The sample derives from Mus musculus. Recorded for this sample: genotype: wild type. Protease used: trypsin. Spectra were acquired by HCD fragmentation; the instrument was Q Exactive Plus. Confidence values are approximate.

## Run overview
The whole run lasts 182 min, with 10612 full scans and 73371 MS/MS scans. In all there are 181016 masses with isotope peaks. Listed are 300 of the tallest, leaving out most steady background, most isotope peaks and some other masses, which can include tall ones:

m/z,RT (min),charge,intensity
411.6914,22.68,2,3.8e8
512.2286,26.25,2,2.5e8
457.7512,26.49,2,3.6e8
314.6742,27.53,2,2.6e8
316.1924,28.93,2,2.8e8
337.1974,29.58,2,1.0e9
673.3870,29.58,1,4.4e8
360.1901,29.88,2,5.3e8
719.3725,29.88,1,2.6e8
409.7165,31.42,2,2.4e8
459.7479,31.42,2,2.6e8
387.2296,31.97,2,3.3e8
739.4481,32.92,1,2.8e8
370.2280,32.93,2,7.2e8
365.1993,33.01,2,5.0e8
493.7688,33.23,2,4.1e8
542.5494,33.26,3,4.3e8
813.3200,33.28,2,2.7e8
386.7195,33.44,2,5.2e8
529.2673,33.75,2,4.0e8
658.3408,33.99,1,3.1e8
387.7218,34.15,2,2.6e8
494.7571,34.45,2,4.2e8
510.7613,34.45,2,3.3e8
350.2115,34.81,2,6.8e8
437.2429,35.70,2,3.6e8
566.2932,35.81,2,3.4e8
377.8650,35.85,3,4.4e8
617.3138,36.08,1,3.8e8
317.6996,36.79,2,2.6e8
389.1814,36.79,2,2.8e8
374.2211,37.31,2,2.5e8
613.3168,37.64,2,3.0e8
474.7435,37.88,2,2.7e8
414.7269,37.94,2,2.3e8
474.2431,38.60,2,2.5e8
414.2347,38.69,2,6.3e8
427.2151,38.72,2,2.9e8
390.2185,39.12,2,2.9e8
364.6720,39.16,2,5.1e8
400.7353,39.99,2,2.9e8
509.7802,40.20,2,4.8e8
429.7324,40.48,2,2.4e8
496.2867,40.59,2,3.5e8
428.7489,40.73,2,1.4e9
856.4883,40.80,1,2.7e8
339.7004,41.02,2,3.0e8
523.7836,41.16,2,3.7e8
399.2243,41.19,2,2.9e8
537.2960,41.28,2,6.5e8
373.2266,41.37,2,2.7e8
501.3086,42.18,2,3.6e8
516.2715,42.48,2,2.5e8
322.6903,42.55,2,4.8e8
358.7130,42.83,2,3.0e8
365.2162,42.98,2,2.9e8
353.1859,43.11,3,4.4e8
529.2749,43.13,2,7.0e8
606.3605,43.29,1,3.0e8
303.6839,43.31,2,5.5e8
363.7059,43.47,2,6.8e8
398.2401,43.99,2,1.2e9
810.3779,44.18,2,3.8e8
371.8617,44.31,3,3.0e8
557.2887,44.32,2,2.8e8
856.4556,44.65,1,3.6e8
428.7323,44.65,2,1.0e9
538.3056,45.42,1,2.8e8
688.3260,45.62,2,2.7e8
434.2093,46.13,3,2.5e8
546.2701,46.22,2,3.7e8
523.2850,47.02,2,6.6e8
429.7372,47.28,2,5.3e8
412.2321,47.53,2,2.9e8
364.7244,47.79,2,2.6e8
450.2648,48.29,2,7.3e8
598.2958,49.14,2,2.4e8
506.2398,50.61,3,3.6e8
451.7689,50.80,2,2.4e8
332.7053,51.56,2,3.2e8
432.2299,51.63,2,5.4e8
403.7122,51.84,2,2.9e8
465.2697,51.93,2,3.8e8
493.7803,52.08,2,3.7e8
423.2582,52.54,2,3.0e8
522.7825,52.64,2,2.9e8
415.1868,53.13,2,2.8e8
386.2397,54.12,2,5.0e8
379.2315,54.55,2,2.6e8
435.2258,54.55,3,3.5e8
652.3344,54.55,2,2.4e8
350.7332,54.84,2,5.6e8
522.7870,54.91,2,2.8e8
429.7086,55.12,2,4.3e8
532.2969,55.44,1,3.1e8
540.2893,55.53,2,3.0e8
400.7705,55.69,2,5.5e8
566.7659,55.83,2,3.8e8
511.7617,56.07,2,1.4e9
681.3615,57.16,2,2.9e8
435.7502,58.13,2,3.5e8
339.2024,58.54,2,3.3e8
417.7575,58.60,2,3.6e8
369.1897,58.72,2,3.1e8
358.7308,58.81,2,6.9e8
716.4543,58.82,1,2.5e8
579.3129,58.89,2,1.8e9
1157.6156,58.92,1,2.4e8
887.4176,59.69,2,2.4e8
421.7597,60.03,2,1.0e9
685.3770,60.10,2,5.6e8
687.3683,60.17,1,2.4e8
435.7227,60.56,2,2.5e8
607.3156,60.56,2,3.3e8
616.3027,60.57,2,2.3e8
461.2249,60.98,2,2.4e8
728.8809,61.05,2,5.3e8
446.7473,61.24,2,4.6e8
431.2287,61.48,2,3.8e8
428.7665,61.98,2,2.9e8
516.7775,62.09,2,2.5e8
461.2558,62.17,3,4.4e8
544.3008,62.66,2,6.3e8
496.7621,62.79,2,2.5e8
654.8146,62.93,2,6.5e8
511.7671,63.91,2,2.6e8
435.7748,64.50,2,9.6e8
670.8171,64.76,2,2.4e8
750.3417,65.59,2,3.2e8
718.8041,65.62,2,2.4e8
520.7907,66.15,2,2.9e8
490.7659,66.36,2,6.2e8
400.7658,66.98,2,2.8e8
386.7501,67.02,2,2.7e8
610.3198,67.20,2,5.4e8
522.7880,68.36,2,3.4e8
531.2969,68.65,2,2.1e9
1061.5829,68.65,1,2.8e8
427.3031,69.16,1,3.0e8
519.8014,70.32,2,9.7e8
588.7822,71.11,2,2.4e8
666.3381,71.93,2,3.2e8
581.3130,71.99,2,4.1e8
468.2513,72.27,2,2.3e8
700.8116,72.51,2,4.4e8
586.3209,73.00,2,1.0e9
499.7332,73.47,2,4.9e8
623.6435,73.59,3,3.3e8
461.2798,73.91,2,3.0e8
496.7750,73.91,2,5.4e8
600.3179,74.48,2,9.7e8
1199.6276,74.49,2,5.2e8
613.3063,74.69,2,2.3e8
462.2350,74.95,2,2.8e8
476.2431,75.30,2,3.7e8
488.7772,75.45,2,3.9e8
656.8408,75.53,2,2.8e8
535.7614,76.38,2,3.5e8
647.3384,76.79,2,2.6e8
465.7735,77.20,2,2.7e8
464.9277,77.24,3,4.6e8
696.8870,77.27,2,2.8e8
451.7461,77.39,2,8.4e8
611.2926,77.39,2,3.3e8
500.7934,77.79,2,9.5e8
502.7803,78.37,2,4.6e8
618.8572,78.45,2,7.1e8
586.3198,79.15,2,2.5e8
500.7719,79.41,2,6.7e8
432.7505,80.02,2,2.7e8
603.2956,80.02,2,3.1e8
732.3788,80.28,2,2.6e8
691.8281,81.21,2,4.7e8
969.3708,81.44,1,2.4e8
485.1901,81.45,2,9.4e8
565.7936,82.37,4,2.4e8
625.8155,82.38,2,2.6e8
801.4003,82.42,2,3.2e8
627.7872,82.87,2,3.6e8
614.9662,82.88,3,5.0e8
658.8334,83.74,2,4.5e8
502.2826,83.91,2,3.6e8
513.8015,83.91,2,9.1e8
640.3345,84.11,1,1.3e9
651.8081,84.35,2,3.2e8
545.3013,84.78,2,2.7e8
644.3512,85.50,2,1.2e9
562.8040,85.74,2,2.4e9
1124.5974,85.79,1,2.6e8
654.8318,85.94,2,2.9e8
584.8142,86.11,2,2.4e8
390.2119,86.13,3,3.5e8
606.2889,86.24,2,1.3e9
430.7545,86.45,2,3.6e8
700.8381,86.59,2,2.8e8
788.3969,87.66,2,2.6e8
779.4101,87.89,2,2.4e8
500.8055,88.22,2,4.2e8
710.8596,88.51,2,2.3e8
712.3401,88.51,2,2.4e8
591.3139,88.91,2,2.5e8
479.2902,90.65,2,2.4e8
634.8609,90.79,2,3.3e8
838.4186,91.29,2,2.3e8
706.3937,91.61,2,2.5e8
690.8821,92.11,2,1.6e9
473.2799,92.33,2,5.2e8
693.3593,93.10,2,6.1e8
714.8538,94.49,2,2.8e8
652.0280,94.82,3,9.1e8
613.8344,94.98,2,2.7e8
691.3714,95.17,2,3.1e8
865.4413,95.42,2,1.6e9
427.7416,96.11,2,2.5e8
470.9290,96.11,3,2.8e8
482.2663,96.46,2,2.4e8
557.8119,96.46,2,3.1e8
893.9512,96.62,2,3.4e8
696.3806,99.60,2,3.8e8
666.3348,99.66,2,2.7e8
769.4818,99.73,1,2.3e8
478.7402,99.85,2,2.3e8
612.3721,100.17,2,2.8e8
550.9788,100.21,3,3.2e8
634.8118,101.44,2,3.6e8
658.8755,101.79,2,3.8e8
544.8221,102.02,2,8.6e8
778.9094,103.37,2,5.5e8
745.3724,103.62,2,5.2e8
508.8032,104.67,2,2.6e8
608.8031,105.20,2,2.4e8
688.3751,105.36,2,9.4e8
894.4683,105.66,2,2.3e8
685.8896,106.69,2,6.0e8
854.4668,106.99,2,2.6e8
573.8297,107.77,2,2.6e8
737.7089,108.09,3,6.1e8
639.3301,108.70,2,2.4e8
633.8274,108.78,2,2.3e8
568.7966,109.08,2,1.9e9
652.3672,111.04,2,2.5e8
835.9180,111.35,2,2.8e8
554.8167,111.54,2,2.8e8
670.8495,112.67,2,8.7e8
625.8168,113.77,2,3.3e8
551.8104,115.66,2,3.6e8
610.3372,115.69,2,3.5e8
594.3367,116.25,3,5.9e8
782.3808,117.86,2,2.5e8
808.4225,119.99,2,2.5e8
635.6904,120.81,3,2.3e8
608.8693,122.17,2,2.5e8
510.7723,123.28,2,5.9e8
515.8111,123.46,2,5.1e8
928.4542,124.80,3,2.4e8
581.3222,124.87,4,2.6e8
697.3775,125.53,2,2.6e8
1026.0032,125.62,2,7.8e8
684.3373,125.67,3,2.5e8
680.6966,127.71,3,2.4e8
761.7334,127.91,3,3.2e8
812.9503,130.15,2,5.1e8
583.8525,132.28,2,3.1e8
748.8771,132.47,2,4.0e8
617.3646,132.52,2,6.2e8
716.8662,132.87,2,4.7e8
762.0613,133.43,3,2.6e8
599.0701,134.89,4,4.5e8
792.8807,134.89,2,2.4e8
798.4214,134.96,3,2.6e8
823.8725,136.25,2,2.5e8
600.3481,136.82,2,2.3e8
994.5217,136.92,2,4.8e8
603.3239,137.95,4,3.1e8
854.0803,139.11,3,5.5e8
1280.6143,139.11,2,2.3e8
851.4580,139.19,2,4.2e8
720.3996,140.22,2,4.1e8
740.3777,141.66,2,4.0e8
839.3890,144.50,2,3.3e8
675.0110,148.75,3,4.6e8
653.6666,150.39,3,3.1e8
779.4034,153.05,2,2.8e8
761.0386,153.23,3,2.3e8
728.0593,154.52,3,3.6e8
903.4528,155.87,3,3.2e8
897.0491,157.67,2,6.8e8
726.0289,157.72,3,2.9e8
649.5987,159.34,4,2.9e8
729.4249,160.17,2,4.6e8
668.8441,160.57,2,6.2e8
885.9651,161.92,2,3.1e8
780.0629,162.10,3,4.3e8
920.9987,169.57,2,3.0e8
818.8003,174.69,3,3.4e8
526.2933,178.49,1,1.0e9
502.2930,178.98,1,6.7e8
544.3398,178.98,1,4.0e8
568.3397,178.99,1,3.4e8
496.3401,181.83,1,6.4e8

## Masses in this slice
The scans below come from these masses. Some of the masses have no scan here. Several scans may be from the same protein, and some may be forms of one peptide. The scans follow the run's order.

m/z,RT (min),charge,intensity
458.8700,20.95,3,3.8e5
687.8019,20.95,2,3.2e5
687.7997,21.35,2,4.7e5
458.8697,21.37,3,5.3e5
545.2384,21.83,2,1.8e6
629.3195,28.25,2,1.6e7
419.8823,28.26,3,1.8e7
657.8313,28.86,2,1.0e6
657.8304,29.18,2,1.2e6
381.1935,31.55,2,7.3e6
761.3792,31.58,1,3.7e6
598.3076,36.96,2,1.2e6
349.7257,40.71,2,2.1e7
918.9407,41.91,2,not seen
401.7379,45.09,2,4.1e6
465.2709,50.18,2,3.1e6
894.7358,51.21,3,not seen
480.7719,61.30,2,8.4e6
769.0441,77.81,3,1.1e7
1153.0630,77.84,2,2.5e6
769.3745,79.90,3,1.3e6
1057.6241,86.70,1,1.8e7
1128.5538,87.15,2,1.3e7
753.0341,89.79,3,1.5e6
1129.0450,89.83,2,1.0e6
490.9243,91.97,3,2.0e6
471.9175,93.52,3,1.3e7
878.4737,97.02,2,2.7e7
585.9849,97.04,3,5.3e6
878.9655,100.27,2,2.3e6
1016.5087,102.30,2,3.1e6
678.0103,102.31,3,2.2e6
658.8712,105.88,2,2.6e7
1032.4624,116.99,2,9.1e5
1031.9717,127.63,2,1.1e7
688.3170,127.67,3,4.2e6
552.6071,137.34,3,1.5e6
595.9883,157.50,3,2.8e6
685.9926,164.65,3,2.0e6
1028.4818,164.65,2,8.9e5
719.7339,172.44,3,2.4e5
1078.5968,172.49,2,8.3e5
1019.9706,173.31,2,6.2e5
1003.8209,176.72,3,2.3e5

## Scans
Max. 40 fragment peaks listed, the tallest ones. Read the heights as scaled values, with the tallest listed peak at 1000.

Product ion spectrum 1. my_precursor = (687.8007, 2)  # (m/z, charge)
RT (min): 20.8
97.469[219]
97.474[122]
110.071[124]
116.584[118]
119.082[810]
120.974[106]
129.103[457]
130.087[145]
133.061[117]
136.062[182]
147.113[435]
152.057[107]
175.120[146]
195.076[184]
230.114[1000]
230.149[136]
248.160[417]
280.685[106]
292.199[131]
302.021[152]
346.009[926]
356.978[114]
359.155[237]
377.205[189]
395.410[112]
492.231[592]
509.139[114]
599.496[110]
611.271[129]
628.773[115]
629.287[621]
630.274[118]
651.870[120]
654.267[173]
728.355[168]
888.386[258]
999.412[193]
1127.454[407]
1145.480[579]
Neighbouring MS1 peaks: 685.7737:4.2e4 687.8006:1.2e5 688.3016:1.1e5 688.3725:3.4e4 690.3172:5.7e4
Best hit: TQEQC(+57.02)VHN(+0.98)ETK
Est. probability: 99%
Not ruled out: none close
Protein: Dynamin-like GTPase OPA1, mitochondrial (Opa1, P58281)
Identified fragments:
mz,ion
110.07,immonium H
129.10,y1-H2O
130.09,y1-NH3
147.11,y1
230.11,b2
230.15,y2-H2O
248.16,y2
359.16,b3
377.21,y3
492.23,y4
611.27,y5-H2O
628.77,y10-NH3²⁺
629.29,y5
728.36,y6
888.39,y7
999.41,y8-NH3
1127.45,b9
1145.48,y9

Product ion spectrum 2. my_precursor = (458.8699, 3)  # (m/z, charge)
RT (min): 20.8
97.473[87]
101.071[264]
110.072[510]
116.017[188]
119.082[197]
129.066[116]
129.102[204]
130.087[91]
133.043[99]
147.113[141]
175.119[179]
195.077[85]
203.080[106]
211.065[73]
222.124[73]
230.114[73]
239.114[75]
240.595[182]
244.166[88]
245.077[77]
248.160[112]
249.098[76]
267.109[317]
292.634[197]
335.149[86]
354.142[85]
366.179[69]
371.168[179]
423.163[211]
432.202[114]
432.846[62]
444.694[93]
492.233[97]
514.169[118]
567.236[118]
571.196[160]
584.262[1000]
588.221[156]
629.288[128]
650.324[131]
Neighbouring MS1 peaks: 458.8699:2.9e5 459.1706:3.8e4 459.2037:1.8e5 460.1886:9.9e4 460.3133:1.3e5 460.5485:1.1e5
Same neutral mass as scan 1, in a different charge state and at about the same time. The peaks in common include scan 1's b2, y1, y2, y4 and y5.
Best hit: TQEQC(+57.02)VHN(+0.98)ETK
Est. probability: 90%
Not ruled out: none close
Protein: Dynamin-like GTPase OPA1, mitochondrial (Opa1, P58281)
Identified fragments:
mz,ion
101.07,immonium Q
110.07,immonium H
129.10,y1-H2O
130.09,y1-NH3
133.04,immonium C(cam)
147.11,y1
230.11,b2
248.16,y2
444.69,y7²⁺
492.23,y4
629.29,y5

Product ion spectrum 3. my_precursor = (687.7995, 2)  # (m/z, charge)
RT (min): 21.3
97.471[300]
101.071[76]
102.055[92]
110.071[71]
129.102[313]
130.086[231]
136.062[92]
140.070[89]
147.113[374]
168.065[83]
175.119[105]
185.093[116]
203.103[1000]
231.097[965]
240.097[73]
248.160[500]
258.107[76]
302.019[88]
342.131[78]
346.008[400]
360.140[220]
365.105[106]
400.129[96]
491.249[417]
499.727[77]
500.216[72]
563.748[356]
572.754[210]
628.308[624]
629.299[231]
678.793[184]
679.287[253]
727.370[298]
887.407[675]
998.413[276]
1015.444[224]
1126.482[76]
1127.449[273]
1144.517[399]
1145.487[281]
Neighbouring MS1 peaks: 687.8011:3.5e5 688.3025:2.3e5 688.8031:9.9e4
The same precursor as scan 1. A modification may sit on another residue here, which would move the fragments between the two sites. Shared peaks include scan 1's b9, y1 and y2.
Best hit: TQ(+0.98)EQC(+57.02)VHNETK
Est. probability: 99%
Not ruled out: none close
Protein: Dynamin-like GTPase OPA1, mitochondrial (Opa1, P58281)
Identified fragments:
mz,ion
101.07,immonium Q
102.06,immonium E
110.07,immonium H
129.10,y1-H2O
130.09,y1-NH3
147.11,y1
203.10,a2
231.10,b2
240.10,EQ-H2O internal
248.16,y2
258.11,EQ internal
342.13,b3-H2O
360.14,b3
491.25,y4
499.73,y8-NH3²⁺
563.75,y9-H2O²⁺
572.75,y9²⁺
628.31,y5
678.79,precursor-H2O²⁺
679.29,precursor-NH3²⁺
727.37,y6
887.41,y7
998.41,b8
1015.44,y8
1126.48,y9-H2O
1127.45,b9
1144.52,y9

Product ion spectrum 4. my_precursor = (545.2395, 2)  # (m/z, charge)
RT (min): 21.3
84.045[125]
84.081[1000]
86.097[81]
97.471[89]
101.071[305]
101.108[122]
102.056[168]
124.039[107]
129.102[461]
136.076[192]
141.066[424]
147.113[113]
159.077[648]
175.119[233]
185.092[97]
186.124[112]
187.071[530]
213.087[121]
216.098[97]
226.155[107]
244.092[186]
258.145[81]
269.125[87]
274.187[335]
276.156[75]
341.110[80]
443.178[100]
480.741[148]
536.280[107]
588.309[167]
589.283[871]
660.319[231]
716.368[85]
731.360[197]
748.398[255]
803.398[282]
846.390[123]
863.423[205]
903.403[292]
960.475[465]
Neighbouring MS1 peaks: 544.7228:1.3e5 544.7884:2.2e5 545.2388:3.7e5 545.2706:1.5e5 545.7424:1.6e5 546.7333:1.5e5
Best hit: GEGDAAPSEEK
Est. probability: 99%
Not ruled out: none close
Protein: Neuromodulin (Gap43, P06837)
Identified fragments:
mz,ion
84.05,immonium E-H2O
84.08,immonium K-NH3
101.11,immonium K
102.06,immonium E
129.10,y1-H2O
147.11,y1
159.08,a2
187.07,b2
216.10,a3
244.09,b3
258.15,y2-H2O
276.16,y2
341.11,b4-H2O
443.18,PSEE internal
589.28,y5
660.32,y6
731.36,y7
846.39,y8
903.40,y9

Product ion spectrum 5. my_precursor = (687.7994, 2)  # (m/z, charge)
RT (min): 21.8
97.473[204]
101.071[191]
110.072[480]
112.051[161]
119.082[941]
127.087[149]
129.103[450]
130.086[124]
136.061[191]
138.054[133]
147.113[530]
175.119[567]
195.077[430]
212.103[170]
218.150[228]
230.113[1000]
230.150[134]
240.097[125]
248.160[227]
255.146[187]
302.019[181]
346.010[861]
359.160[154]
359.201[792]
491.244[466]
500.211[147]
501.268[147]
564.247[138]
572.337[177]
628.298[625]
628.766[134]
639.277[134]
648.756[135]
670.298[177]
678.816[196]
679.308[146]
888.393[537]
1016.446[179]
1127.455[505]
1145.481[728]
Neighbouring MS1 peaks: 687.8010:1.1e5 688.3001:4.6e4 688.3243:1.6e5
Best hit: TQEQ(+0.98)C(+57.02)VHNETK
Est. probability: 40%
Not ruled out: none of these (60%)
Protein: Dynamin-like GTPase OPA1, mitochondrial (Opa1, P58281), if the peptide is right
Identified fragments:
mz,ion
101.07,immonium Q
110.07,immonium H
129.10,y1-H2O
130.09,y1-NH3
147.11,y1
212.10,b2-H2O
230.11,b2
230.15,y2-H2O
248.16,y2
359.16,b3
491.24,y4
500.21,y8-NH3²⁺
564.25,y9-H2O²⁺
628.30,y5
628.77,y10-NH3²⁺
1016.45,y8
1127.46,b9
1145.48,y9

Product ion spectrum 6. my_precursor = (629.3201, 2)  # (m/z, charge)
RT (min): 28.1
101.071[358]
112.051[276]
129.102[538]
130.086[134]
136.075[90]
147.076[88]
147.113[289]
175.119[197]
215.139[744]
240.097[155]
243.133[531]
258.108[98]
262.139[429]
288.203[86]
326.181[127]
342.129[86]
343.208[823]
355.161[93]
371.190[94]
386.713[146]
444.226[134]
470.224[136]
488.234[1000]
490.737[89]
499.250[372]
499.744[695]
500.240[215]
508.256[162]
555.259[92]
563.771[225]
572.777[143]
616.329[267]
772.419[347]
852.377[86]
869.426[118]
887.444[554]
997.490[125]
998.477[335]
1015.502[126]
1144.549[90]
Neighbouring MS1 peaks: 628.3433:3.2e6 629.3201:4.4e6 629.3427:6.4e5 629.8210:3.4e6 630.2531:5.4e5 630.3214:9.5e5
Best hit: IEQDGVKPEDK
Est. probability: 99%
Not ruled out: none close
Protein: Neuromodulin (Gap43, P06837)
Identified fragments:
mz,ion
101.07,immonium Q
129.10,y1-H2O
130.09,y1-NH3
147.11,y1
215.14,a2
240.10,EQ-H2O internal
243.13,b2
258.11,EQ internal
262.14,y2
342.13,PED internal
371.19,b3
386.71,y7²⁺
444.23,y8²⁺
470.22,y4-H2O
488.23,y4
499.25,y9-H2O²⁺
499.74,y9-NH3²⁺
508.26,y9²⁺
563.77,y10-H2O²⁺
572.78,y10²⁺
616.33,y5
772.42,y7
869.43,y8-H2O
887.44,y8
997.49,y9-H2O
998.48,y9-NH3
1015.50,y9
1144.55,y10

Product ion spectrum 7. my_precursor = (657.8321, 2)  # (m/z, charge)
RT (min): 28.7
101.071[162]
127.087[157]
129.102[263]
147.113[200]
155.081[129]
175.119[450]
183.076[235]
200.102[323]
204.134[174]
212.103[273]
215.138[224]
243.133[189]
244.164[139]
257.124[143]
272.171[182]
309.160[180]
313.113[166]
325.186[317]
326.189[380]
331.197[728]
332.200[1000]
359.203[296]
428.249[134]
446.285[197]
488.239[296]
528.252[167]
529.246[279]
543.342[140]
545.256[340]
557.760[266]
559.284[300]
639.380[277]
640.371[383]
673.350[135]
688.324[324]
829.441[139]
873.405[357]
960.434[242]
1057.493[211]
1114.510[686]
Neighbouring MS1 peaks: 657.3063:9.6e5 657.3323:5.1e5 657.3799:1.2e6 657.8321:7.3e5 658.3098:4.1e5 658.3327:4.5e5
Best hit: IEQDGVK(+57.02)PEDK
Est. probability: 20%
Not ruled out: IEQDGVKPED(+57.02)K (10%); IEQDGVKPE(+57.02)DK (10%); none of these (60%)
Protein: Neuromodulin (Gap43, P06837), if the peptide is right
Identified fragments (first sequence):
mz,ion
101.07,immonium Q
129.10,y1-H2O
147.11,y1
215.14,a2
243.13,b2
488.24,y4
528.25,y9-NH3²⁺
673.35,y5
829.44,y7

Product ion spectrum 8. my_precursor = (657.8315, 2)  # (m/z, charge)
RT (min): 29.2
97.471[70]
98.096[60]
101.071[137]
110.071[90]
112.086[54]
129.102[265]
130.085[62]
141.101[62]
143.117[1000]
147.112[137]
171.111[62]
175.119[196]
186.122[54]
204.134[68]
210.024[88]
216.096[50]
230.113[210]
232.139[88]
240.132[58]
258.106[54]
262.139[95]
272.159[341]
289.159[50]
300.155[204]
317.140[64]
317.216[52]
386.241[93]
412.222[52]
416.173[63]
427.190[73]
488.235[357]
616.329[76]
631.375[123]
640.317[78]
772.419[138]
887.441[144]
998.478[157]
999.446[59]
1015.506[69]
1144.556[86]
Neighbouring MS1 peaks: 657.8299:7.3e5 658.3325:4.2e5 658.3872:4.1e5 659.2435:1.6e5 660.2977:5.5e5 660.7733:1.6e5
Against scan 6, this peptide measures about 57.02 Da heavier. Shared peaks include scan 6's y1, y2, y4, y5, y7, y8, y9 and y10. Moved by the same mass: scan 6's b2 to 300.16.
Best hit: (+57.02)-IEQDGVKPEDK
Est. probability: 85%
Not ruled out: none of these (15%)
Protein: Neuromodulin (Gap43, P06837)
Identified fragments:
mz,ion
101.07,immonium Q
129.10,y1-H2O
130.09,y1-NH3
143.12,a1
147.11,y1
171.11,b1
230.11,EQ-CO internal
258.11,EQ internal
262.14,y2
272.16,a2
300.16,b2
488.24,y4
616.33,y5
772.42,y7
887.44,y8
998.48,y9-NH3
1015.51,y9
1144.56,y10

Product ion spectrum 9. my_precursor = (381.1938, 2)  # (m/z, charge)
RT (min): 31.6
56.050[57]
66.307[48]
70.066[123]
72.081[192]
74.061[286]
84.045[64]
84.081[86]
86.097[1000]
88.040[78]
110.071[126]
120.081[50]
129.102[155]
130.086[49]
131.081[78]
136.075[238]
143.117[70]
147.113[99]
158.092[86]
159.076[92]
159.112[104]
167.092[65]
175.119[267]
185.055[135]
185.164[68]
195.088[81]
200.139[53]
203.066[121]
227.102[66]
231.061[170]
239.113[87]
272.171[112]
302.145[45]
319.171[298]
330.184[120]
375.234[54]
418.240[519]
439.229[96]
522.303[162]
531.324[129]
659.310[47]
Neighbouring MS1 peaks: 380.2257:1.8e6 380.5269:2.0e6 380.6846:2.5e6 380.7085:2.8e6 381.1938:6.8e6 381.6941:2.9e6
Best hit: DDIVSGR
Est. probability: 98%
Not ruled out: none close
Protein: Band 4.1-like protein 3 (Epb41l3, Q9WV92)
Identified fragments:
mz,ion
72.08,immonium V
86.10,immonium L/I
88.04,a1
158.09,y1-NH3
175.12,y1
203.07,a2
231.06,b2
302.15,y3-NH3
319.17,y3
418.24,y4
531.32,y5

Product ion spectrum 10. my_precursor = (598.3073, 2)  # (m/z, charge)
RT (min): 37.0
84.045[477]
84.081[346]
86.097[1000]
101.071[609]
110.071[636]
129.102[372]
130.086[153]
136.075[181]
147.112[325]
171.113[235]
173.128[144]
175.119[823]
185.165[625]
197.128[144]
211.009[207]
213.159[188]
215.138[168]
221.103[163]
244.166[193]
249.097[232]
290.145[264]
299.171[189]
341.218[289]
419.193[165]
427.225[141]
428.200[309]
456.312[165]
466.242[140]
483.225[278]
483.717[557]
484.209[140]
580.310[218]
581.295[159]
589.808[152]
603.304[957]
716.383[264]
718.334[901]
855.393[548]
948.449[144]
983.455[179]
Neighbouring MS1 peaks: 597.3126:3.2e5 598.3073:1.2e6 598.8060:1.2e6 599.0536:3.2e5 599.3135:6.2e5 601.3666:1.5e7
Best hit: VIQHN(+0.98)ALEDR
Est. probability: 99%
Not ruled out: none close
Protein: Dynamin-like GTPase OPA1, mitochondrial (Opa1, P58281)
Identified fragments:
mz,ion
84.05,immonium E-H2O
86.10,immonium L/I
101.07,immonium Q
110.07,immonium H
175.12,y1
185.17,a2
213.16,b2
290.15,y2
341.22,b3
428.20,y7²⁺
483.23,y8-H2O²⁺
483.72,y8-NH3²⁺
603.30,y5
718.33,y6
855.39,y7
983.46,y8

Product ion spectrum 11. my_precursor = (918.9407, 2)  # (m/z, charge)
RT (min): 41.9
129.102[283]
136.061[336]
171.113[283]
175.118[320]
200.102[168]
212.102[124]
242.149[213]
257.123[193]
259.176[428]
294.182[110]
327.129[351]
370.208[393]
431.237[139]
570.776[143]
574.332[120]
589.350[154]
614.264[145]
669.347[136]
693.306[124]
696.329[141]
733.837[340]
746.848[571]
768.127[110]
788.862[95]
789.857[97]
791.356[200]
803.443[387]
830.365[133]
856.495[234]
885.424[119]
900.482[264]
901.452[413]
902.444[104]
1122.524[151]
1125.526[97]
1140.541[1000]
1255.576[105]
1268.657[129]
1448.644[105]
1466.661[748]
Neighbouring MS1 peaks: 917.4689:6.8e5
Best hit: IGAQPNDPSASEHTHFK isolated at M+1
Est. probability: 99%
Not ruled out: none close
Protein: Voltage-gated potassium channel KCNC1 (Kcnc1, P15388)
Identified fragments:
mz,ion
129.10,y1-H2O
171.11,b2
200.10,AQ internal
212.10,PN internal
242.15,b3
257.12,GAQ internal
294.18,y2
327.13,PND internal
370.21,b4
431.24,y3
570.78,y10²⁺
669.35,y5
696.33,b7
733.84,y13²⁺
788.86,y14-H2O²⁺
885.42,y7
1122.52,y10-H2O
1140.54,y10
1255.58,y11
1448.64,y13-H2O
1466.66,y13

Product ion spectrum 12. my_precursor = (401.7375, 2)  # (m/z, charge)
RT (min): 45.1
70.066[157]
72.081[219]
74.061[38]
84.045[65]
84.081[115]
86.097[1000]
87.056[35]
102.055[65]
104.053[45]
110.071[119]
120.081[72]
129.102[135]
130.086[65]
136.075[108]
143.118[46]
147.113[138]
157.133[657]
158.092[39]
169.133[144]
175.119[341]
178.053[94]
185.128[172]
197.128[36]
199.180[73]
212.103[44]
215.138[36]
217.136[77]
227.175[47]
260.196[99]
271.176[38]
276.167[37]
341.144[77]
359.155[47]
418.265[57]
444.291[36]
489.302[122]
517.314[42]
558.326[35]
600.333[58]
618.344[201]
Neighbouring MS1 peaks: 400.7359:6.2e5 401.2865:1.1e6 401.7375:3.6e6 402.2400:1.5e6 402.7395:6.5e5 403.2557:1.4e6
Best hit: ALEQTLK
Est. probability: 65%
Not ruled out: none of these (35%)
Protein: DnaJ homolog subfamily C member 24 (Dnajc24, Q91ZF0), if the peptide is right
Identified fragments:
mz,ion
74.06,immonium T
84.05,immonium E-H2O
84.08,immonium K-NH3
86.10,immonium L/I
102.06,immonium E
129.10,y1-H2O
130.09,y1-NH3
147.11,y1
157.13,a2
185.13,b2
197.13,TL-H2O internal
215.14,TL internal
260.20,y2
341.14,EQT-H2O internal
359.16,EQT internal
489.30,y4
600.33,y5-H2O
618.34,y5

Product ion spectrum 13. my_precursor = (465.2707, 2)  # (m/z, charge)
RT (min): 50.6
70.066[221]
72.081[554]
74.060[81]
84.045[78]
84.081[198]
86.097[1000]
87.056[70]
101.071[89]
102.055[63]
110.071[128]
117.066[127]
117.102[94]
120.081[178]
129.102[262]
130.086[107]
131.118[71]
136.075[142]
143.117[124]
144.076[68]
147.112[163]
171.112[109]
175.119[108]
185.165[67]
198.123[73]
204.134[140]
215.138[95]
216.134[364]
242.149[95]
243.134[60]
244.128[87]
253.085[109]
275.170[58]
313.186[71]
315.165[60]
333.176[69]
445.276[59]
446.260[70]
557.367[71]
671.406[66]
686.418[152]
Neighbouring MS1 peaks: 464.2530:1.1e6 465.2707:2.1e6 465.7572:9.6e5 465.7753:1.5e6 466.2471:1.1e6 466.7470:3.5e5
Best hit: IQ(+0.98)QIIEGK
Est. probability: 85%
Not ruled out: IQQ(+0.98)IIEGK (10%)
Protein: Dynamin-like GTPase OPA1, mitochondrial (Opa1, P58281)
Identified fragments (first sequence):
mz,ion
84.05,immonium E-H2O
84.08,immonium K-NH3
86.10,immonium L/I
101.07,immonium Q
102.06,immonium E
129.10,y1-H2O
130.09,y1-NH3
147.11,y1
204.13,y2
215.14,a2
243.13,b2
315.17,y3-H2O
333.18,y3
446.26,y4

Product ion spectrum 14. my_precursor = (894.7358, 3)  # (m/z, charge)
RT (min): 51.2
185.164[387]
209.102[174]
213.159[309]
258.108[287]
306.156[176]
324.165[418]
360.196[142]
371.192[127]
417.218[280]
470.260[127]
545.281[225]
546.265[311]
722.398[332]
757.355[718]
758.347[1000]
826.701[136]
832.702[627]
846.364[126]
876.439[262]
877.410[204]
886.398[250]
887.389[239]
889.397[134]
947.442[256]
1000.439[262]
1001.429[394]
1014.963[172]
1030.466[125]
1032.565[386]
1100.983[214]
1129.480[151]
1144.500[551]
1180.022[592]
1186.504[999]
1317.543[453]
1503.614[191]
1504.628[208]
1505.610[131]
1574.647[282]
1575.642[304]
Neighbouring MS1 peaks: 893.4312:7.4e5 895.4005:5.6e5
Best hit: SVHASGDASHTARDEVDAAESTPTDR
Est. probability: 60%
Not ruled out: none of these (40%)
Protein: Band 4.1-like protein 3 (Epb41l3, Q9WV92), if the peptide is right
Identified fragments:
mz,ion
258.11,DAA internal
306.16,b3-H2O
324.17,b3
832.70,y24³⁺
947.44,y9
1014.96,y19²⁺
1100.98,y21²⁺
1144.50,y22²⁺
1180.02,y23²⁺
1504.63,b15-NH3

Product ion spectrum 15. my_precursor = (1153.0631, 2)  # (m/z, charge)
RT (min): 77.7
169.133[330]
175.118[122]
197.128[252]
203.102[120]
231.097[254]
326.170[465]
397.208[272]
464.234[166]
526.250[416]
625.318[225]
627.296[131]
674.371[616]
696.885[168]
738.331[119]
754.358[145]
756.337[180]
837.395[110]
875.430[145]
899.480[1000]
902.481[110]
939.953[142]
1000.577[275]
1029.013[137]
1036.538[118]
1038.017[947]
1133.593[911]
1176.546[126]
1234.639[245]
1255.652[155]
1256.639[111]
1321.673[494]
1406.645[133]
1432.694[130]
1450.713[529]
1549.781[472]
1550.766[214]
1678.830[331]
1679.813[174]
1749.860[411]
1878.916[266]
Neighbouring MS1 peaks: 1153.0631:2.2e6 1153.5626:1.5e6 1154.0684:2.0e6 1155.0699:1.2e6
Best hit: TEPVEAEVESTPHPQPLSTEK
Est. probability: 99%
Not ruled out: none close
Protein: Band 4.1-like protein 3 (Epb41l3, Q9WV92)
Identified fragments:
mz,ion
169.13,PV-CO internal
197.13,PV internal
203.10,a2
231.10,b2
326.17,EPV internal
397.21,PVEA internal
464.23,y4
526.25,PVEAE internal
625.32,PVEAEV internal
627.30,b6
674.37,y6
738.33,b7-H2O
756.34,b7
837.40,b8-H2O
875.43,y16²⁺
899.48,y8
939.95,y17²⁺
1029.01,y19-H2O²⁺
1036.54,y9
1038.02,y19²⁺
1133.59,y10
1234.64,y11
1321.67,y12
1406.65,b13
1432.69,y13-H2O
1450.71,y13
1549.78,y14
1678.83,y15
1749.86,y16
1878.92,y17

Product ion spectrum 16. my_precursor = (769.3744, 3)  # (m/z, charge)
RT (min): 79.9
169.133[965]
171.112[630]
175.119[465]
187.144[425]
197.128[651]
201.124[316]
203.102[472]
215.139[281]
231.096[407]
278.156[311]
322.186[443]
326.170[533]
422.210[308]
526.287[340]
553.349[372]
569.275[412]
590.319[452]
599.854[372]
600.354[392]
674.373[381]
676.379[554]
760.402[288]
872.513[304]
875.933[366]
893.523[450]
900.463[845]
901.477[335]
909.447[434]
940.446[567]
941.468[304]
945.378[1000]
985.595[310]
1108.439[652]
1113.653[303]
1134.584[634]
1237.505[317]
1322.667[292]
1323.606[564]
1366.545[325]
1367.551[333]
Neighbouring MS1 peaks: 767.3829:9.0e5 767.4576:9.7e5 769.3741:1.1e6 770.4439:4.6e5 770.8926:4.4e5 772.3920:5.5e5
Relative to scan 15, this peptide measures about 0.99 Da heavier. The peaks in common include scan 15's b2 and y6. Moved by the same mass, divided by the ion's charge: scan 15's y8 to 900.46, y10 to 1134.58, y12 to 1322.67, y16²⁺ to 875.93, y17²⁺ to 940.45.
Best hit: TEPVEAEVESTPHPQ(+0.98)PLSTEK
Est. probability: 90%
Not ruled out: none close
Protein: Band 4.1-like protein 3 (Epb41l3, Q9WV92)
Identified fragments:
mz,ion
203.10,a2
231.10,b2
326.17,EPV internal
674.37,y6
875.93,y16²⁺
900.46,y8
940.45,y17²⁺
1134.58,y10
1322.67,y12

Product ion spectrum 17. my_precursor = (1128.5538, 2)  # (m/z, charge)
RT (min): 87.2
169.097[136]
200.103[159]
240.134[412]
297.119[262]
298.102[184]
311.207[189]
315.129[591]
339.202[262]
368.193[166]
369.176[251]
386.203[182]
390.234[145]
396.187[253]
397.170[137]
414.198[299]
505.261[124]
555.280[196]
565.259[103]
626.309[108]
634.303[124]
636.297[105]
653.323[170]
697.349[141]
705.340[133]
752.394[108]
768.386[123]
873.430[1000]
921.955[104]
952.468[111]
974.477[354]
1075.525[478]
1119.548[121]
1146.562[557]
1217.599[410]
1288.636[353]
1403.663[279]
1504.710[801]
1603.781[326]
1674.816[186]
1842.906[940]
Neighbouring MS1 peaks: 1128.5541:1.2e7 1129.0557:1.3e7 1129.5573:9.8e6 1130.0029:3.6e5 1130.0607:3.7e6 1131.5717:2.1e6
Best hit: QADVPAAVTDAAATTPAAEDAATK
Est. probability: 99%
Not ruled out: none close
Protein: Neuromodulin (Gap43, P06837)
Identified fragments:
mz,ion
169.10,PA internal
200.10,b2
240.13,PAA internal
297.12,b3-H2O
298.10,b3-NH3
315.13,b3
339.20,VPAA internal
369.18,PAAE internal
386.20,a4
390.23,y4
396.19,b4-H2O
397.17,b4-NH3
414.20,b4
505.26,y5
555.28,PAAVTD internal
565.26,b6-NH3
634.30,y6
636.30,b7-NH3
653.32,b7
705.34,y7
752.39,b8
873.43,y9
921.96,y20²⁺
974.48,y10
1075.53,y11
1119.55,precursor-H2O²⁺
1146.56,y12
1217.60,y13
1288.64,y14
1403.66,y15
1504.71,y16
1603.78,y17
1674.82,y18
1842.91,y20

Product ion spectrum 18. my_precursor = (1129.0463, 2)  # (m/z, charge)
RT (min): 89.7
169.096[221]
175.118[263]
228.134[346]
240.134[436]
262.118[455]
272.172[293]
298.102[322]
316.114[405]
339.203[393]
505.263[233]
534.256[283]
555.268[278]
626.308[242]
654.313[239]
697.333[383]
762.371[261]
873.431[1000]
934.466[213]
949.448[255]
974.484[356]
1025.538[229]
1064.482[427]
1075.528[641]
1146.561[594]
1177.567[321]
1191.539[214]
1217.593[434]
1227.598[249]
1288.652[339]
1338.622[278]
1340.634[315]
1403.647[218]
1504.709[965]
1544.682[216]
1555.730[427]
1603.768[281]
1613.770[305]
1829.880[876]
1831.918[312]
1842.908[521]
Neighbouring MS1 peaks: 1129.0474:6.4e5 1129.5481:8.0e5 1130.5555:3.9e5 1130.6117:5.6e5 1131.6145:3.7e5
Relative to scan 17, this peptide measures about 0.99 Da heavier. The peaks in common include scan 17's y11, y12, y13, y14, y15, y16, y17 and y20. Shifted by that mass: that scan's b3 to 316.11, b7 to 654.31.
Best hit: Q(+0.98)ADVPAAVTDAAATTPAAEDAATK
Est. probability: 98%
Not ruled out: none close
Protein: Neuromodulin (Gap43, P06837)
Identified fragments:
mz,ion
169.10,PA internal
240.13,PAA internal
298.10,b3-H2O
316.11,b3
339.20,VPAA internal
505.26,y5
654.31,b7
873.43,y9
974.48,y10
1075.53,y11
1146.56,y12
1217.59,y13
1288.65,y14
1403.65,y15
1504.71,y16
1603.77,y17
1842.91,y20

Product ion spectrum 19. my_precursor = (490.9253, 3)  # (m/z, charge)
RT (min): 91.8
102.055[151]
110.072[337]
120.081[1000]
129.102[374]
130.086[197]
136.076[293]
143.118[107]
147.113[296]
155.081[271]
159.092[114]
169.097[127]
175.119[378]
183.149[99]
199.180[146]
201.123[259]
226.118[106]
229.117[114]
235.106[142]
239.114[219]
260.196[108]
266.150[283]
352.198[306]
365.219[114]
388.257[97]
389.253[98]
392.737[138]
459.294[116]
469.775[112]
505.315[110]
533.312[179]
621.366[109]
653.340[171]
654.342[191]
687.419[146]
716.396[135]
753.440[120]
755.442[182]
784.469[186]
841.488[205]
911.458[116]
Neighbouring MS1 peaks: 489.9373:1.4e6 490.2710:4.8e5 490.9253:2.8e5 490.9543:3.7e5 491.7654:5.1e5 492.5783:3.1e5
Best hit: LDAFIEALH(+57.02)QEK
Est. probability: 30%
Not ruled out: none of these (70%)
Protein: Dynamin-like GTPase OPA1, mitochondrial (Opa1, P58281), if the peptide is right
Identified fragments:
mz,ion
102.06,immonium E
110.07,immonium H
120.08,immonium F
129.10,y1-H2O
130.09,y1-NH3
147.11,y1
201.12,a2
229.12,b2
911.46,y7

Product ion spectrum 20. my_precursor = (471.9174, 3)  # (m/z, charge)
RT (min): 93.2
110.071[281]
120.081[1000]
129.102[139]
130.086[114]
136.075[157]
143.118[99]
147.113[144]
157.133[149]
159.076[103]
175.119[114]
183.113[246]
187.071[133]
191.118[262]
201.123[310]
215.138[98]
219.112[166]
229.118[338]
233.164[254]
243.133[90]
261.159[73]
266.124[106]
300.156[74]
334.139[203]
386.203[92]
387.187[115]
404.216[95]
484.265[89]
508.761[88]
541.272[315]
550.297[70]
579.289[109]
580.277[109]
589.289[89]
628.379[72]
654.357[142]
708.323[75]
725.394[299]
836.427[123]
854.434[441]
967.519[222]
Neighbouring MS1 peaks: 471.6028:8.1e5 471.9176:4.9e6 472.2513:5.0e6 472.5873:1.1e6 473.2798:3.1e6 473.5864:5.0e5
Best hit: LDAFIEALHQEK
Est. probability: 99%
Not ruled out: none close
Protein: Dynamin-like GTPase OPA1, mitochondrial (Opa1, P58281)
Identified fragments:
mz,ion
110.07,immonium H
120.08,immonium F
129.10,y1-H2O
130.09,y1-NH3
147.11,y1
159.08,DA-CO internal
187.07,DA internal
191.12,AF-CO internal
201.12,a2
215.14,IE-CO internal
219.11,AF internal
229.12,b2
233.16,FI-CO internal
243.13,IE internal
261.16,FI internal
266.12,HQ internal
300.16,b3
334.14,DAF internal
386.20,y3-H2O
387.19,y3-NH3
404.22,y3
484.27,y8²⁺
541.27,y4
654.36,y5
725.39,y6
836.43,y7-H2O
854.43,y7
967.52,y8

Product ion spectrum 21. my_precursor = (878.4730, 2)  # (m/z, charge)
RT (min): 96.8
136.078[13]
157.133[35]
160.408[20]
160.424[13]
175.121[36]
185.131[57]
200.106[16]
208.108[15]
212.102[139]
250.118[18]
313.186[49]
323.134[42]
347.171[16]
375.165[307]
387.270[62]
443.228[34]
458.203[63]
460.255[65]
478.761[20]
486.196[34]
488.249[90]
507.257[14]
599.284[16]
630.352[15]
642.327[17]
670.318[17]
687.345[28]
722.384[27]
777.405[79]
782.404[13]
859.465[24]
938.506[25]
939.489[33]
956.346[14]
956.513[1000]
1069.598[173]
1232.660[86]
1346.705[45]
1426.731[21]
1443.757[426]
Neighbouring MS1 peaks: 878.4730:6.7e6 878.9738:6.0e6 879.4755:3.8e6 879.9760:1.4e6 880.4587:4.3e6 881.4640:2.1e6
Best hit: IAQPNYIPTQQDVLR
Est. probability: 99%
Not ruled out: none close
Protein: Guanine nucleotide-binding protein G(i) subunit alpha-1 (Gnai1, B2RSH2)
Identified fragments:
mz,ion
136.08,immonium Y
157.13,a2
175.12,y1
185.13,b2
212.10,PN internal
313.19,b3
375.17,PNY internal
387.27,y3
478.76,y8²⁺
488.25,PNYI internal
507.26,b5-NH3
630.35,y5
670.32,b6-NH3
687.35,b6
722.38,y12²⁺
777.41,y13-H2O²⁺
859.47,y7
938.51,y8-H2O
939.49,y8-NH3
956.51,y8
1069.60,y9
1232.66,y10
1346.71,y11
1426.73,y12-NH3
1443.76,y12

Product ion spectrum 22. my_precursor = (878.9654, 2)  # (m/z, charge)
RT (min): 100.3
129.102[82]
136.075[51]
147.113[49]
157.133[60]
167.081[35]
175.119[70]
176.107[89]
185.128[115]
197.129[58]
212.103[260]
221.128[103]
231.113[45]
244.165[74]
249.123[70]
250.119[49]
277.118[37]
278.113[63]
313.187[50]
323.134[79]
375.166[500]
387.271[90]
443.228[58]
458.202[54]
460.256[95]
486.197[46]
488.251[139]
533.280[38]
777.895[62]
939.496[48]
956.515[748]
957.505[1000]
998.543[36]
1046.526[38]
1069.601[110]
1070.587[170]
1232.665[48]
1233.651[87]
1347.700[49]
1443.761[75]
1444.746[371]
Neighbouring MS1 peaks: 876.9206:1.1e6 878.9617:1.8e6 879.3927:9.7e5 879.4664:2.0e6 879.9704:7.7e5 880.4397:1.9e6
Best hit: IAQPNYIPTQQ(+0.98)DVLR
Est. probability: 45%
Not ruled out: IAQPNYIPTQ(+0.98)QDVLR (40%); IAQPN(+0.98)YIPTQQDVLR (10%)
Protein: Guanine nucleotide-binding protein G(i) subunit alpha-1 (Gnai1, B2RSH2)
Identified fragments (first sequence):
mz,ion
136.08,immonium Y
157.13,a2
175.12,y1
185.13,b2
212.10,PN internal
250.12,NY-CO internal
278.11,NY internal
313.19,b3
375.17,PNY internal
387.27,y3
488.25,PNYI internal
777.90,y13-H2O²⁺
939.50,y8-H2O
957.51,y8
998.54,b9
1070.59,y9
1233.65,y10
1347.70,y11
1444.75,y12

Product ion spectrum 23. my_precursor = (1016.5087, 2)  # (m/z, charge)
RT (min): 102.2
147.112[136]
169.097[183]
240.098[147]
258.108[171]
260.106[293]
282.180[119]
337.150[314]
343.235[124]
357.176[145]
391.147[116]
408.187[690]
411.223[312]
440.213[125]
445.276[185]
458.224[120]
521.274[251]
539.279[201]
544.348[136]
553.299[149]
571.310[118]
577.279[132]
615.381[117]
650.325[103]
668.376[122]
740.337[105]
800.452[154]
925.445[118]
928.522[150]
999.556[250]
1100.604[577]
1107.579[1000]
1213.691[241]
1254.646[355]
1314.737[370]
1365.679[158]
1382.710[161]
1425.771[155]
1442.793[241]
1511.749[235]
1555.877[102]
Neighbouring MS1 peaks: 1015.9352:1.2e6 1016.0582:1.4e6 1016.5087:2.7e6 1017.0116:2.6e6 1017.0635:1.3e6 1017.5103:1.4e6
Best hit: (-17.03)-QQPALEQFPEAAAHSTPVK
Est. probability: 99%
Not ruled out: none close
Protein: Band 4.1-like protein 3 (Epb41l3, Q9WV92)
Identified fragments:
mz,ion
147.11,y1
169.10,PA internal
240.10,b2
258.11,EQ internal
282.18,PAL internal
337.15,b3
343.24,y3
408.19,b4
411.22,PALE internal
440.21,PEAAA internal
521.27,b5
539.28,PALEQ internal
650.33,b6
668.38,y6
925.45,b8
1107.58,y11
1254.65,y12
1365.68,y13-NH3
1382.71,y13
1511.75,y14
Another precursor seems to contribute: TSSVTLQTITAQNAAVQAVK [z=2] - y4 445.28, y5 544.35, y6 615.38, y9 928.52, y10 999.56, y11 1100.60, y12 1213.69, y13 1314.74, y14 1442.79, y15 1555.88

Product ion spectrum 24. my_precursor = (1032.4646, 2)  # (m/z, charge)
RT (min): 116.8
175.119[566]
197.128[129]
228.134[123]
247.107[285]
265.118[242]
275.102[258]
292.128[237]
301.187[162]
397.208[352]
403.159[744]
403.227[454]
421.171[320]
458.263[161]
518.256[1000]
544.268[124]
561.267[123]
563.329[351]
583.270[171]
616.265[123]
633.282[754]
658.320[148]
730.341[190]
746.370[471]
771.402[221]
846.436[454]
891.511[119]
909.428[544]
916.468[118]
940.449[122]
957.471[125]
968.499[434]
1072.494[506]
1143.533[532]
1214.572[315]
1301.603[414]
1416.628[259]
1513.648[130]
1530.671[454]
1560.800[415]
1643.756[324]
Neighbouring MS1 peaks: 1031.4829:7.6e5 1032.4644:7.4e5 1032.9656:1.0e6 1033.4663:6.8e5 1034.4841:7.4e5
Best hit: EYQLNDSAAYYLN(+0.98)DLDR
Est. probability: 99%
Not ruled out: none close
Protein: Guanine nucleotide-binding protein G(i) subunit alpha-1 (Gnai1, B2RSH2) (or a close relative)
Identified fragments:
mz,ion
175.12,y1
228.13,LN internal
265.12,a2
275.10,b2-H2O
292.13,YQ internal
403.16,b3-H2O
403.23,y3
421.17,b3
518.26,y4
633.28,y5
746.37,y6
909.43,y7
1072.49,y8
1143.53,y9
1214.57,y10
1301.60,y11
1416.63,y12
1513.65,y13-NH3
1530.67,y13
1643.76,y14

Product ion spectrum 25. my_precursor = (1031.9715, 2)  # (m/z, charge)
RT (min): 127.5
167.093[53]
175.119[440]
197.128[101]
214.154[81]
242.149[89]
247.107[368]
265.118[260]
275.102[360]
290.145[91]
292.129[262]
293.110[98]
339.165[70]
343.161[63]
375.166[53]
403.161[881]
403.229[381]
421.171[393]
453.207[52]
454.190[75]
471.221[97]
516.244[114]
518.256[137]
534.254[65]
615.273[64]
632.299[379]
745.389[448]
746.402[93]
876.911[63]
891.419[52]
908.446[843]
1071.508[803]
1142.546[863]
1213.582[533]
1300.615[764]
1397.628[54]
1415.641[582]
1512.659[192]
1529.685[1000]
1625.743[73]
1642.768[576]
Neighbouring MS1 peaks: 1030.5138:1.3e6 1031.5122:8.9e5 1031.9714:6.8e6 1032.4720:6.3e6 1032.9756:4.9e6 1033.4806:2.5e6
Relative to scan 24, the neutral mass is about 0.99 Da lighter. Recurring here: scan 24's b3, y1, y3 and y4. Shifted by that mass: scan 24's y5 to 632.30, y6 to 745.39, y7 to 908.45, y8 to 1071.51, y9 to 1142.55.
Best hit: EYQLNDSAAYYLNDLDR
Est. probability: 99%
Not ruled out: none close
Protein: Guanine nucleotide-binding protein G(i) subunit alpha-1 (Gnai1, B2RSH2) (or a close relative)
Identified fragments:
mz,ion
175.12,y1
214.15,QL-CO internal
242.15,QL internal
265.12,a2
275.10,b2-H2O
290.15,y2
292.13,YQ internal
293.11,b2
343.16,LND internal
403.16,b3-H2O
403.23,y3
421.17,b3
471.22,QLND internal
516.24,b4-H2O
518.26,y4
534.25,b4
615.27,y5-NH3
632.30,y5
745.39,y6
876.91,y15-H2O²⁺
891.42,y7-NH3
908.45,y7
1071.51,y8
1142.55,y9
1213.58,y10
1300.62,y11
1397.63,y12-H2O
1415.64,y12
1512.66,y13-NH3
1529.69,y13
1625.74,y14-NH3
1642.77,y14

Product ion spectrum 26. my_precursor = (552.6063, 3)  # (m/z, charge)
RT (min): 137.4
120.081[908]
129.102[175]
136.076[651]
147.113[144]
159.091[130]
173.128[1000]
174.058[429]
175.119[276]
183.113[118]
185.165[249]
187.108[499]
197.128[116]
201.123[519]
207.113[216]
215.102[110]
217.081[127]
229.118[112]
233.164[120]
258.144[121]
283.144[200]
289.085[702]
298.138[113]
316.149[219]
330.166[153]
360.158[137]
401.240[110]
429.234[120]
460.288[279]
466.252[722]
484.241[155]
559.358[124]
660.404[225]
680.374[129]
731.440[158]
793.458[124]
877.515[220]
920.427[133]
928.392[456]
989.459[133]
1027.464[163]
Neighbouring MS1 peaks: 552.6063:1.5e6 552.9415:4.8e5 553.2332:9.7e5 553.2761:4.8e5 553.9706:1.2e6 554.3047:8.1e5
Best hit: SIVTDLVSQ(+0.98)MDPHGR
Est. probability: 80%
Not ruled out: none of these (20%)
Protein: Dynamin-like GTPase OPA1, mitochondrial (Opa1, P58281), if the peptide is right
Identified fragments:
mz,ion
173.13,a2
175.12,y1
183.11,b2-H2O
201.12,b2
298.14,VTD-H2O internal
316.15,VTD internal
330.17,TDL internal
401.24,b4
429.23,IVTD internal
466.25,y4
928.39,y8
1027.46,y9

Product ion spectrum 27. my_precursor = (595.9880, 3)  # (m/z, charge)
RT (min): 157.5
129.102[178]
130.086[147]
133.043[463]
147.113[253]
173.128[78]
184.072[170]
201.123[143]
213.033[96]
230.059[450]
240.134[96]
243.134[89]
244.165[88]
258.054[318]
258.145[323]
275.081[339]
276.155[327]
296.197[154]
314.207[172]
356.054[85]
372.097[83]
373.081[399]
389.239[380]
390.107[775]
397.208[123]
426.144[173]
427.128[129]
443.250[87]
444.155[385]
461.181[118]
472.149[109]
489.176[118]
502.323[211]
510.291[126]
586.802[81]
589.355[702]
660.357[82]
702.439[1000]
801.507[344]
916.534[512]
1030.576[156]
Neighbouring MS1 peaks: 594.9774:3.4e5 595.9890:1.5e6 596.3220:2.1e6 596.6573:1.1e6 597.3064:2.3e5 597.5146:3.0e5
Best hit: NEILDEVISLSQ(+0.98)VTPK
Est. probability: 40%
Not ruled out: SLQFLQQQHSETLVK (15%); none of these (45%)
Protein: Dynamin-like GTPase OPA1, mitochondrial (Opa1, P58281), if the peptide is right
Identified fragments (first sequence):
mz,ion
129.10,y1-H2O
130.09,y1-NH3
147.11,y1
244.17,y2
660.36,y6

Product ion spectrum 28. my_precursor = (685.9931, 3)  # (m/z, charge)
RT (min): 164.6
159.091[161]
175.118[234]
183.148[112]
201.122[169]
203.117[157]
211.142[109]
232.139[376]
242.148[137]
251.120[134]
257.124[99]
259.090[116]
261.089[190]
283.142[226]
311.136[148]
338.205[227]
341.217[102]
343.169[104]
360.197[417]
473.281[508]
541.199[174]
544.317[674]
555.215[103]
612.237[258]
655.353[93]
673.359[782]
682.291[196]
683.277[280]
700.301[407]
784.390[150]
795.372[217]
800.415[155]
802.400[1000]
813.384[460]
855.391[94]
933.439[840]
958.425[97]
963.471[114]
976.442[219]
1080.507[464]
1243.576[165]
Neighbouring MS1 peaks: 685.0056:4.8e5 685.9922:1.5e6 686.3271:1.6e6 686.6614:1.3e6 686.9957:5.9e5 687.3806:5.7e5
Best hit: QQWDAAIYFMEEALQGR
Est. probability: 99%
Not ruled out: none close
Protein: Dynamin-like GTPase OPA1, mitochondrial (Opa1, P58281)
Identified fragments:
mz,ion
159.09,immonium W
175.12,y1
232.14,y2
242.15,LQ internal
257.12,b2
259.09,EE internal
261.09,ME internal
283.14,YF-CO internal
311.14,YF internal
343.17,y3-NH3
360.20,y3
473.28,y4
541.20,b4-NH3
544.32,y5
612.24,b5-NH3
655.35,y6-H2O
673.36,y6
682.29,b6-H2O
683.28,b6-NH3
700.30,b6
784.39,y7-H2O
795.37,b7-H2O
802.40,y7
813.38,b7
933.44,y8
976.44,b8
1080.51,y9
1243.58,y10

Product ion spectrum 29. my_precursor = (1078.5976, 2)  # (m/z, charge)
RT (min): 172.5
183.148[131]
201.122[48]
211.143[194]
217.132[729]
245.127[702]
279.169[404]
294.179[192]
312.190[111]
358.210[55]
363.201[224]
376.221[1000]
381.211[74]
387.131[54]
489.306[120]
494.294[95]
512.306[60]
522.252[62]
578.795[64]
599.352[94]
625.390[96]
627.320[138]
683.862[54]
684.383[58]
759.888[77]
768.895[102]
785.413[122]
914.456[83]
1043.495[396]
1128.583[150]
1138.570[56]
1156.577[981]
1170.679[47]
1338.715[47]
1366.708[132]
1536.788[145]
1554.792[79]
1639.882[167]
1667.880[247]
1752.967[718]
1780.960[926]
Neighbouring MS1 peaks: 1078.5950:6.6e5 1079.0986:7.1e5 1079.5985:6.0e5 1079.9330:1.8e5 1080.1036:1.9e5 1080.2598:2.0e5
Best hit: RDTLLGEEELPLTSLLPFL
Est. probability: 99%
Not ruled out: none close
Protein: C2 calcium-dependent domain-containing protein 4C (C2cd4c, Q5HZI2)
Identified fragments:
mz,ion
183.15,LP-CO internal
201.12,SL internal
211.14,LP internal
217.13,PF-CO internal
245.13,PF internal
279.17,y2
294.18,PLT-H2O internal
312.19,PLT internal
358.21,y3-H2O
376.22,y3
489.31,y4
512.31,PLTSL internal
522.25,b9²⁺
578.80,b10²⁺
599.35,b5
625.39,PLTSLL internal
627.32,b11²⁺
683.86,b12²⁺
768.90,b14-H2O²⁺
785.41,b7
914.46,b8
1043.50,b9
1128.58,a10
1138.57,b10-H2O
1156.58,b10
1338.72,a12
1366.71,b12
1536.79,b14-H2O
1554.79,b14
1639.88,a15
1667.88,b15
1752.97,a16
1780.96,b16

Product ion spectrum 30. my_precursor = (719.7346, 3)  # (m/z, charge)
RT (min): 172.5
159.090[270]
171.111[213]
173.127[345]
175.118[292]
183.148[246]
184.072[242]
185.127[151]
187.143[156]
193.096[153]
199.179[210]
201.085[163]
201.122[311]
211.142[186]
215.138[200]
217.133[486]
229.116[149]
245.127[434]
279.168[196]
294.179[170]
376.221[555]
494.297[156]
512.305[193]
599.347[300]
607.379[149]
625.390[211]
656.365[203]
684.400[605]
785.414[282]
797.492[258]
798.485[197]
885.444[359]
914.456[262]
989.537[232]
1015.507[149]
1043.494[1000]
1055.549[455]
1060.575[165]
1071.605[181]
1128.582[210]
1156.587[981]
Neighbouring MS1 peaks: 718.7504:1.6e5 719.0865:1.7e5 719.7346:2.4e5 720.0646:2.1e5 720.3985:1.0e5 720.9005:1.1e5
Best hit: RDTLLGEEELPLTSLLPFL isolated at M+1
Est. probability: 90%
Not ruled out: none close
Protein: C2 calcium-dependent domain-containing protein 4C (C2cd4c, Q5HZI2)
Identified fragments:
mz,ion
279.17,y2
376.22,y3
512.31,PLTSL internal
599.35,b5
625.39,PLTSLL internal
656.37,b6
785.41,b7
914.46,b8
1043.49,b9
1128.58,a10
1156.59,b10

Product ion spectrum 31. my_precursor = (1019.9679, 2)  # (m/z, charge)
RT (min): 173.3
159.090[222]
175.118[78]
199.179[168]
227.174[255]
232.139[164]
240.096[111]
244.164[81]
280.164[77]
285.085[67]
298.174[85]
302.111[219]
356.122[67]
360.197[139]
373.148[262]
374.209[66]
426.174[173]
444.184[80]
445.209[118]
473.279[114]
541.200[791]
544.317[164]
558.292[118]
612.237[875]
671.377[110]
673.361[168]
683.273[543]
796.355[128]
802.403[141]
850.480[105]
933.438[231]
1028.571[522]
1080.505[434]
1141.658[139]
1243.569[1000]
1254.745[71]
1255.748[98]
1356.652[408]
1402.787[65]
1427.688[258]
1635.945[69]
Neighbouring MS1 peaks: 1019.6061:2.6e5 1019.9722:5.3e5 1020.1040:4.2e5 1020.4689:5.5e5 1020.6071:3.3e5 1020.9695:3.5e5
Against scan 28, this peptide measures about 17.04 Da lighter. Shared peaks include that scan's y3, y4, y5, y6, y7, y8, y9 and y10. Moved by the same mass: scan 28's b6 to 683.27, b7 to 796.36.
Best hit: (-17.03)-QQWDAAIYFMEEALQGR
Est. probability: 99%
Not ruled out: none close
Protein: Dynamin-like GTPase OPA1, mitochondrial (Opa1, P58281)
Identified fragments:
mz,ion
159.09,immonium W
175.12,y1
232.14,y2
240.10,b2
302.11,WD internal
360.20,y3
373.15,WDA internal
426.17,b3
444.18,WDAA internal
473.28,y4
541.20,b4
544.32,y5
612.24,b5
673.36,y6
683.27,b6
796.36,b7
802.40,y7
933.44,y8
1080.51,y9
1243.57,y10
1356.65,y11
1427.69,y12

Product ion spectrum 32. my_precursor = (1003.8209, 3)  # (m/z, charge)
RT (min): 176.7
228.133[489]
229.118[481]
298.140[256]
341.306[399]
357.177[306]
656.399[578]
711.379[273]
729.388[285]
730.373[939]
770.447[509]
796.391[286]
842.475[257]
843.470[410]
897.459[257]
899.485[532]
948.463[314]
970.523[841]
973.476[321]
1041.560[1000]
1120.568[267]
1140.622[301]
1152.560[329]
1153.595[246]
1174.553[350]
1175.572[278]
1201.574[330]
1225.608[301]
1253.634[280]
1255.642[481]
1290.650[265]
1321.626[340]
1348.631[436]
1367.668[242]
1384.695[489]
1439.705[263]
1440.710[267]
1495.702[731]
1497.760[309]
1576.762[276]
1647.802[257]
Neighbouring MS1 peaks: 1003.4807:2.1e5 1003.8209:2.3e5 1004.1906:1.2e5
Best hit: unidentified

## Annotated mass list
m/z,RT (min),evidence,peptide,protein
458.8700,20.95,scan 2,TQEQC(+57.02)VHN(+0.98)ETK,Opa1
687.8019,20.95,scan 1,TQEQC(+57.02)VHN(+0.98)ETK,Opa1
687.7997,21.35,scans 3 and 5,TQ(+0.98)EQC(+57.02)VHNETK,Opa1
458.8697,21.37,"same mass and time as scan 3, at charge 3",TQ(+0.98)EQC(+57.02)VHNETK,Opa1
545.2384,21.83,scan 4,GEGDAAPSEEK,Gap43
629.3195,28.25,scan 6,IEQDGVKPEDK,Gap43
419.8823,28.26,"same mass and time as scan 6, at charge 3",IEQDGVKPEDK,Gap43
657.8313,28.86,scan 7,IEQDGVK(+57.02)PEDK (only a guess),"Gap43, if the peptide is right"
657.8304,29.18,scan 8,(+57.02)-IEQDGVKPEDK,Gap43
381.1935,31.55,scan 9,DDIVSGR,Epb41l3
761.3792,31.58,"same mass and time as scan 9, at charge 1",DDIVSGR,Epb41l3
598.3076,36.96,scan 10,VIQHN(+0.98)ALEDR,Opa1
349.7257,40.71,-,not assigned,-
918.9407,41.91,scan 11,IGAQPNDPSASEHTHFK isolated at M+1,Kcnc1
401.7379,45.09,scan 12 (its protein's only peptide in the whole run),ALEQTLK (uncertain),"Dnajc24, if the peptide is right (rests on one peptide)"
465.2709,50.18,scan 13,IQ(+0.98)QIIEGK (site uncertain),Opa1
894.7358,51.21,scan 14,SVHASGDASHTARDEVDAAESTPTDR (uncertain),"Epb41l3, if the peptide is right"
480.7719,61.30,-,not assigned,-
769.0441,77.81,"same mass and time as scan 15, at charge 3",TEPVEAEVESTPHPQPLSTEK,Epb41l3
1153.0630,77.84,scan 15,TEPVEAEVESTPHPQPLSTEK,Epb41l3
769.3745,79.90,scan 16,TEPVEAEVESTPHPQ(+0.98)PLSTEK,Epb41l3
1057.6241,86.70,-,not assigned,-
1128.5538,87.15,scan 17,QADVPAAVTDAAATTPAAEDAATK,Gap43
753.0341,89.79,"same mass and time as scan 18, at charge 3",Q(+0.98)ADVPAAVTDAAATTPAAEDAATK,Gap43
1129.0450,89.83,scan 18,Q(+0.98)ADVPAAVTDAAATTPAAEDAATK,Gap43
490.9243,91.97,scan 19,LDAFIEALH(+57.02)QEK (only a guess),"Opa1, if the peptide is right"
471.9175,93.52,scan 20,LDAFIEALHQEK,Opa1
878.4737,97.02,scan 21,IAQPNYIPTQQDVLR,Gnai1
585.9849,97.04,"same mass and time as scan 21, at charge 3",IAQPNYIPTQQDVLR,Gnai1
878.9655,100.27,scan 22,IAQPNYIPTQQ(+0.98)DVLR (site uncertain),Gnai1
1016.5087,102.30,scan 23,(-17.03)-QQPALEQFPEAAAHSTPVK,Epb41l3
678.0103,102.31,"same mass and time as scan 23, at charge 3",(-17.03)-QQPALEQFPEAAAHSTPVK,Epb41l3
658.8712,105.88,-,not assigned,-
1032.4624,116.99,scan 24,EYQLNDSAAYYLN(+0.98)DLDR,Gnai1 (or a close relative)
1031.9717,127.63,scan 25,EYQLNDSAAYYLNDLDR,Gnai1 (or a close relative)
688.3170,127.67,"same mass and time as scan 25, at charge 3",EYQLNDSAAYYLNDLDR,Gnai1 (or a close relative)
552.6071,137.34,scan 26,SIVTDLVSQ(+0.98)MDPHGR (uncertain),"Opa1, if the peptide is right"
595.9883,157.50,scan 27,NEILDEVISLSQ(+0.98)VTPK (only a guess),"Opa1, if the peptide is right"
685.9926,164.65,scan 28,QQWDAAIYFMEEALQGR,Opa1
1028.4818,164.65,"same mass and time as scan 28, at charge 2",QQWDAAIYFMEEALQGR,Opa1
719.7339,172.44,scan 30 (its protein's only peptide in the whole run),RDTLLGEEELPLTSLLPFL isolated at M+1,C2cd4c (rests on one peptide)
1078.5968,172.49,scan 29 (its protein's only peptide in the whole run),RDTLLGEEELPLTSLLPFL,C2cd4c (rests on one peptide)
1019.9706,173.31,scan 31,(-17.03)-QQWDAAIYFMEEALQGR,Opa1
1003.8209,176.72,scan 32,not assigned,-

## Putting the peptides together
- Scans 1, 2, 3, 10, 13, 20, 28 and 31: 5 peptides of Dynamin-like GTPase OPA1, mitochondrial (Opa1, P58281). These scans cover residues 482-489, 724-733, 739-755, 782-792 and 949-960 of its 960 residues. Scans 5, 19, 26 and 27 may belong here too.
- Scans 4, 6, 8, 17 and 18: 3 peptides of Neuromodulin (Gap43, P06837). These scans cover residues 20-30, 115-125 and 158-181 of its 227 residues. Scan 7 may belong here too.
- Scans 9, 15, 16 and 23: 3 peptides of Band 4.1-like protein 3 (Epb41l3, Q9WV92). These scans cover residues 49-67, 219-225 and 669-689 of its 929 residues. Scan 14 may belong here too.
- Scans 21, 22, 24 and 25: 2 peptides of Guanine nucleotide-binding protein G(i) subunit alpha-1 (Gnai1, B2RSH2). These scans cover residues 145-176 of its 354 residues. 1 of the peptides could also come from a close relative.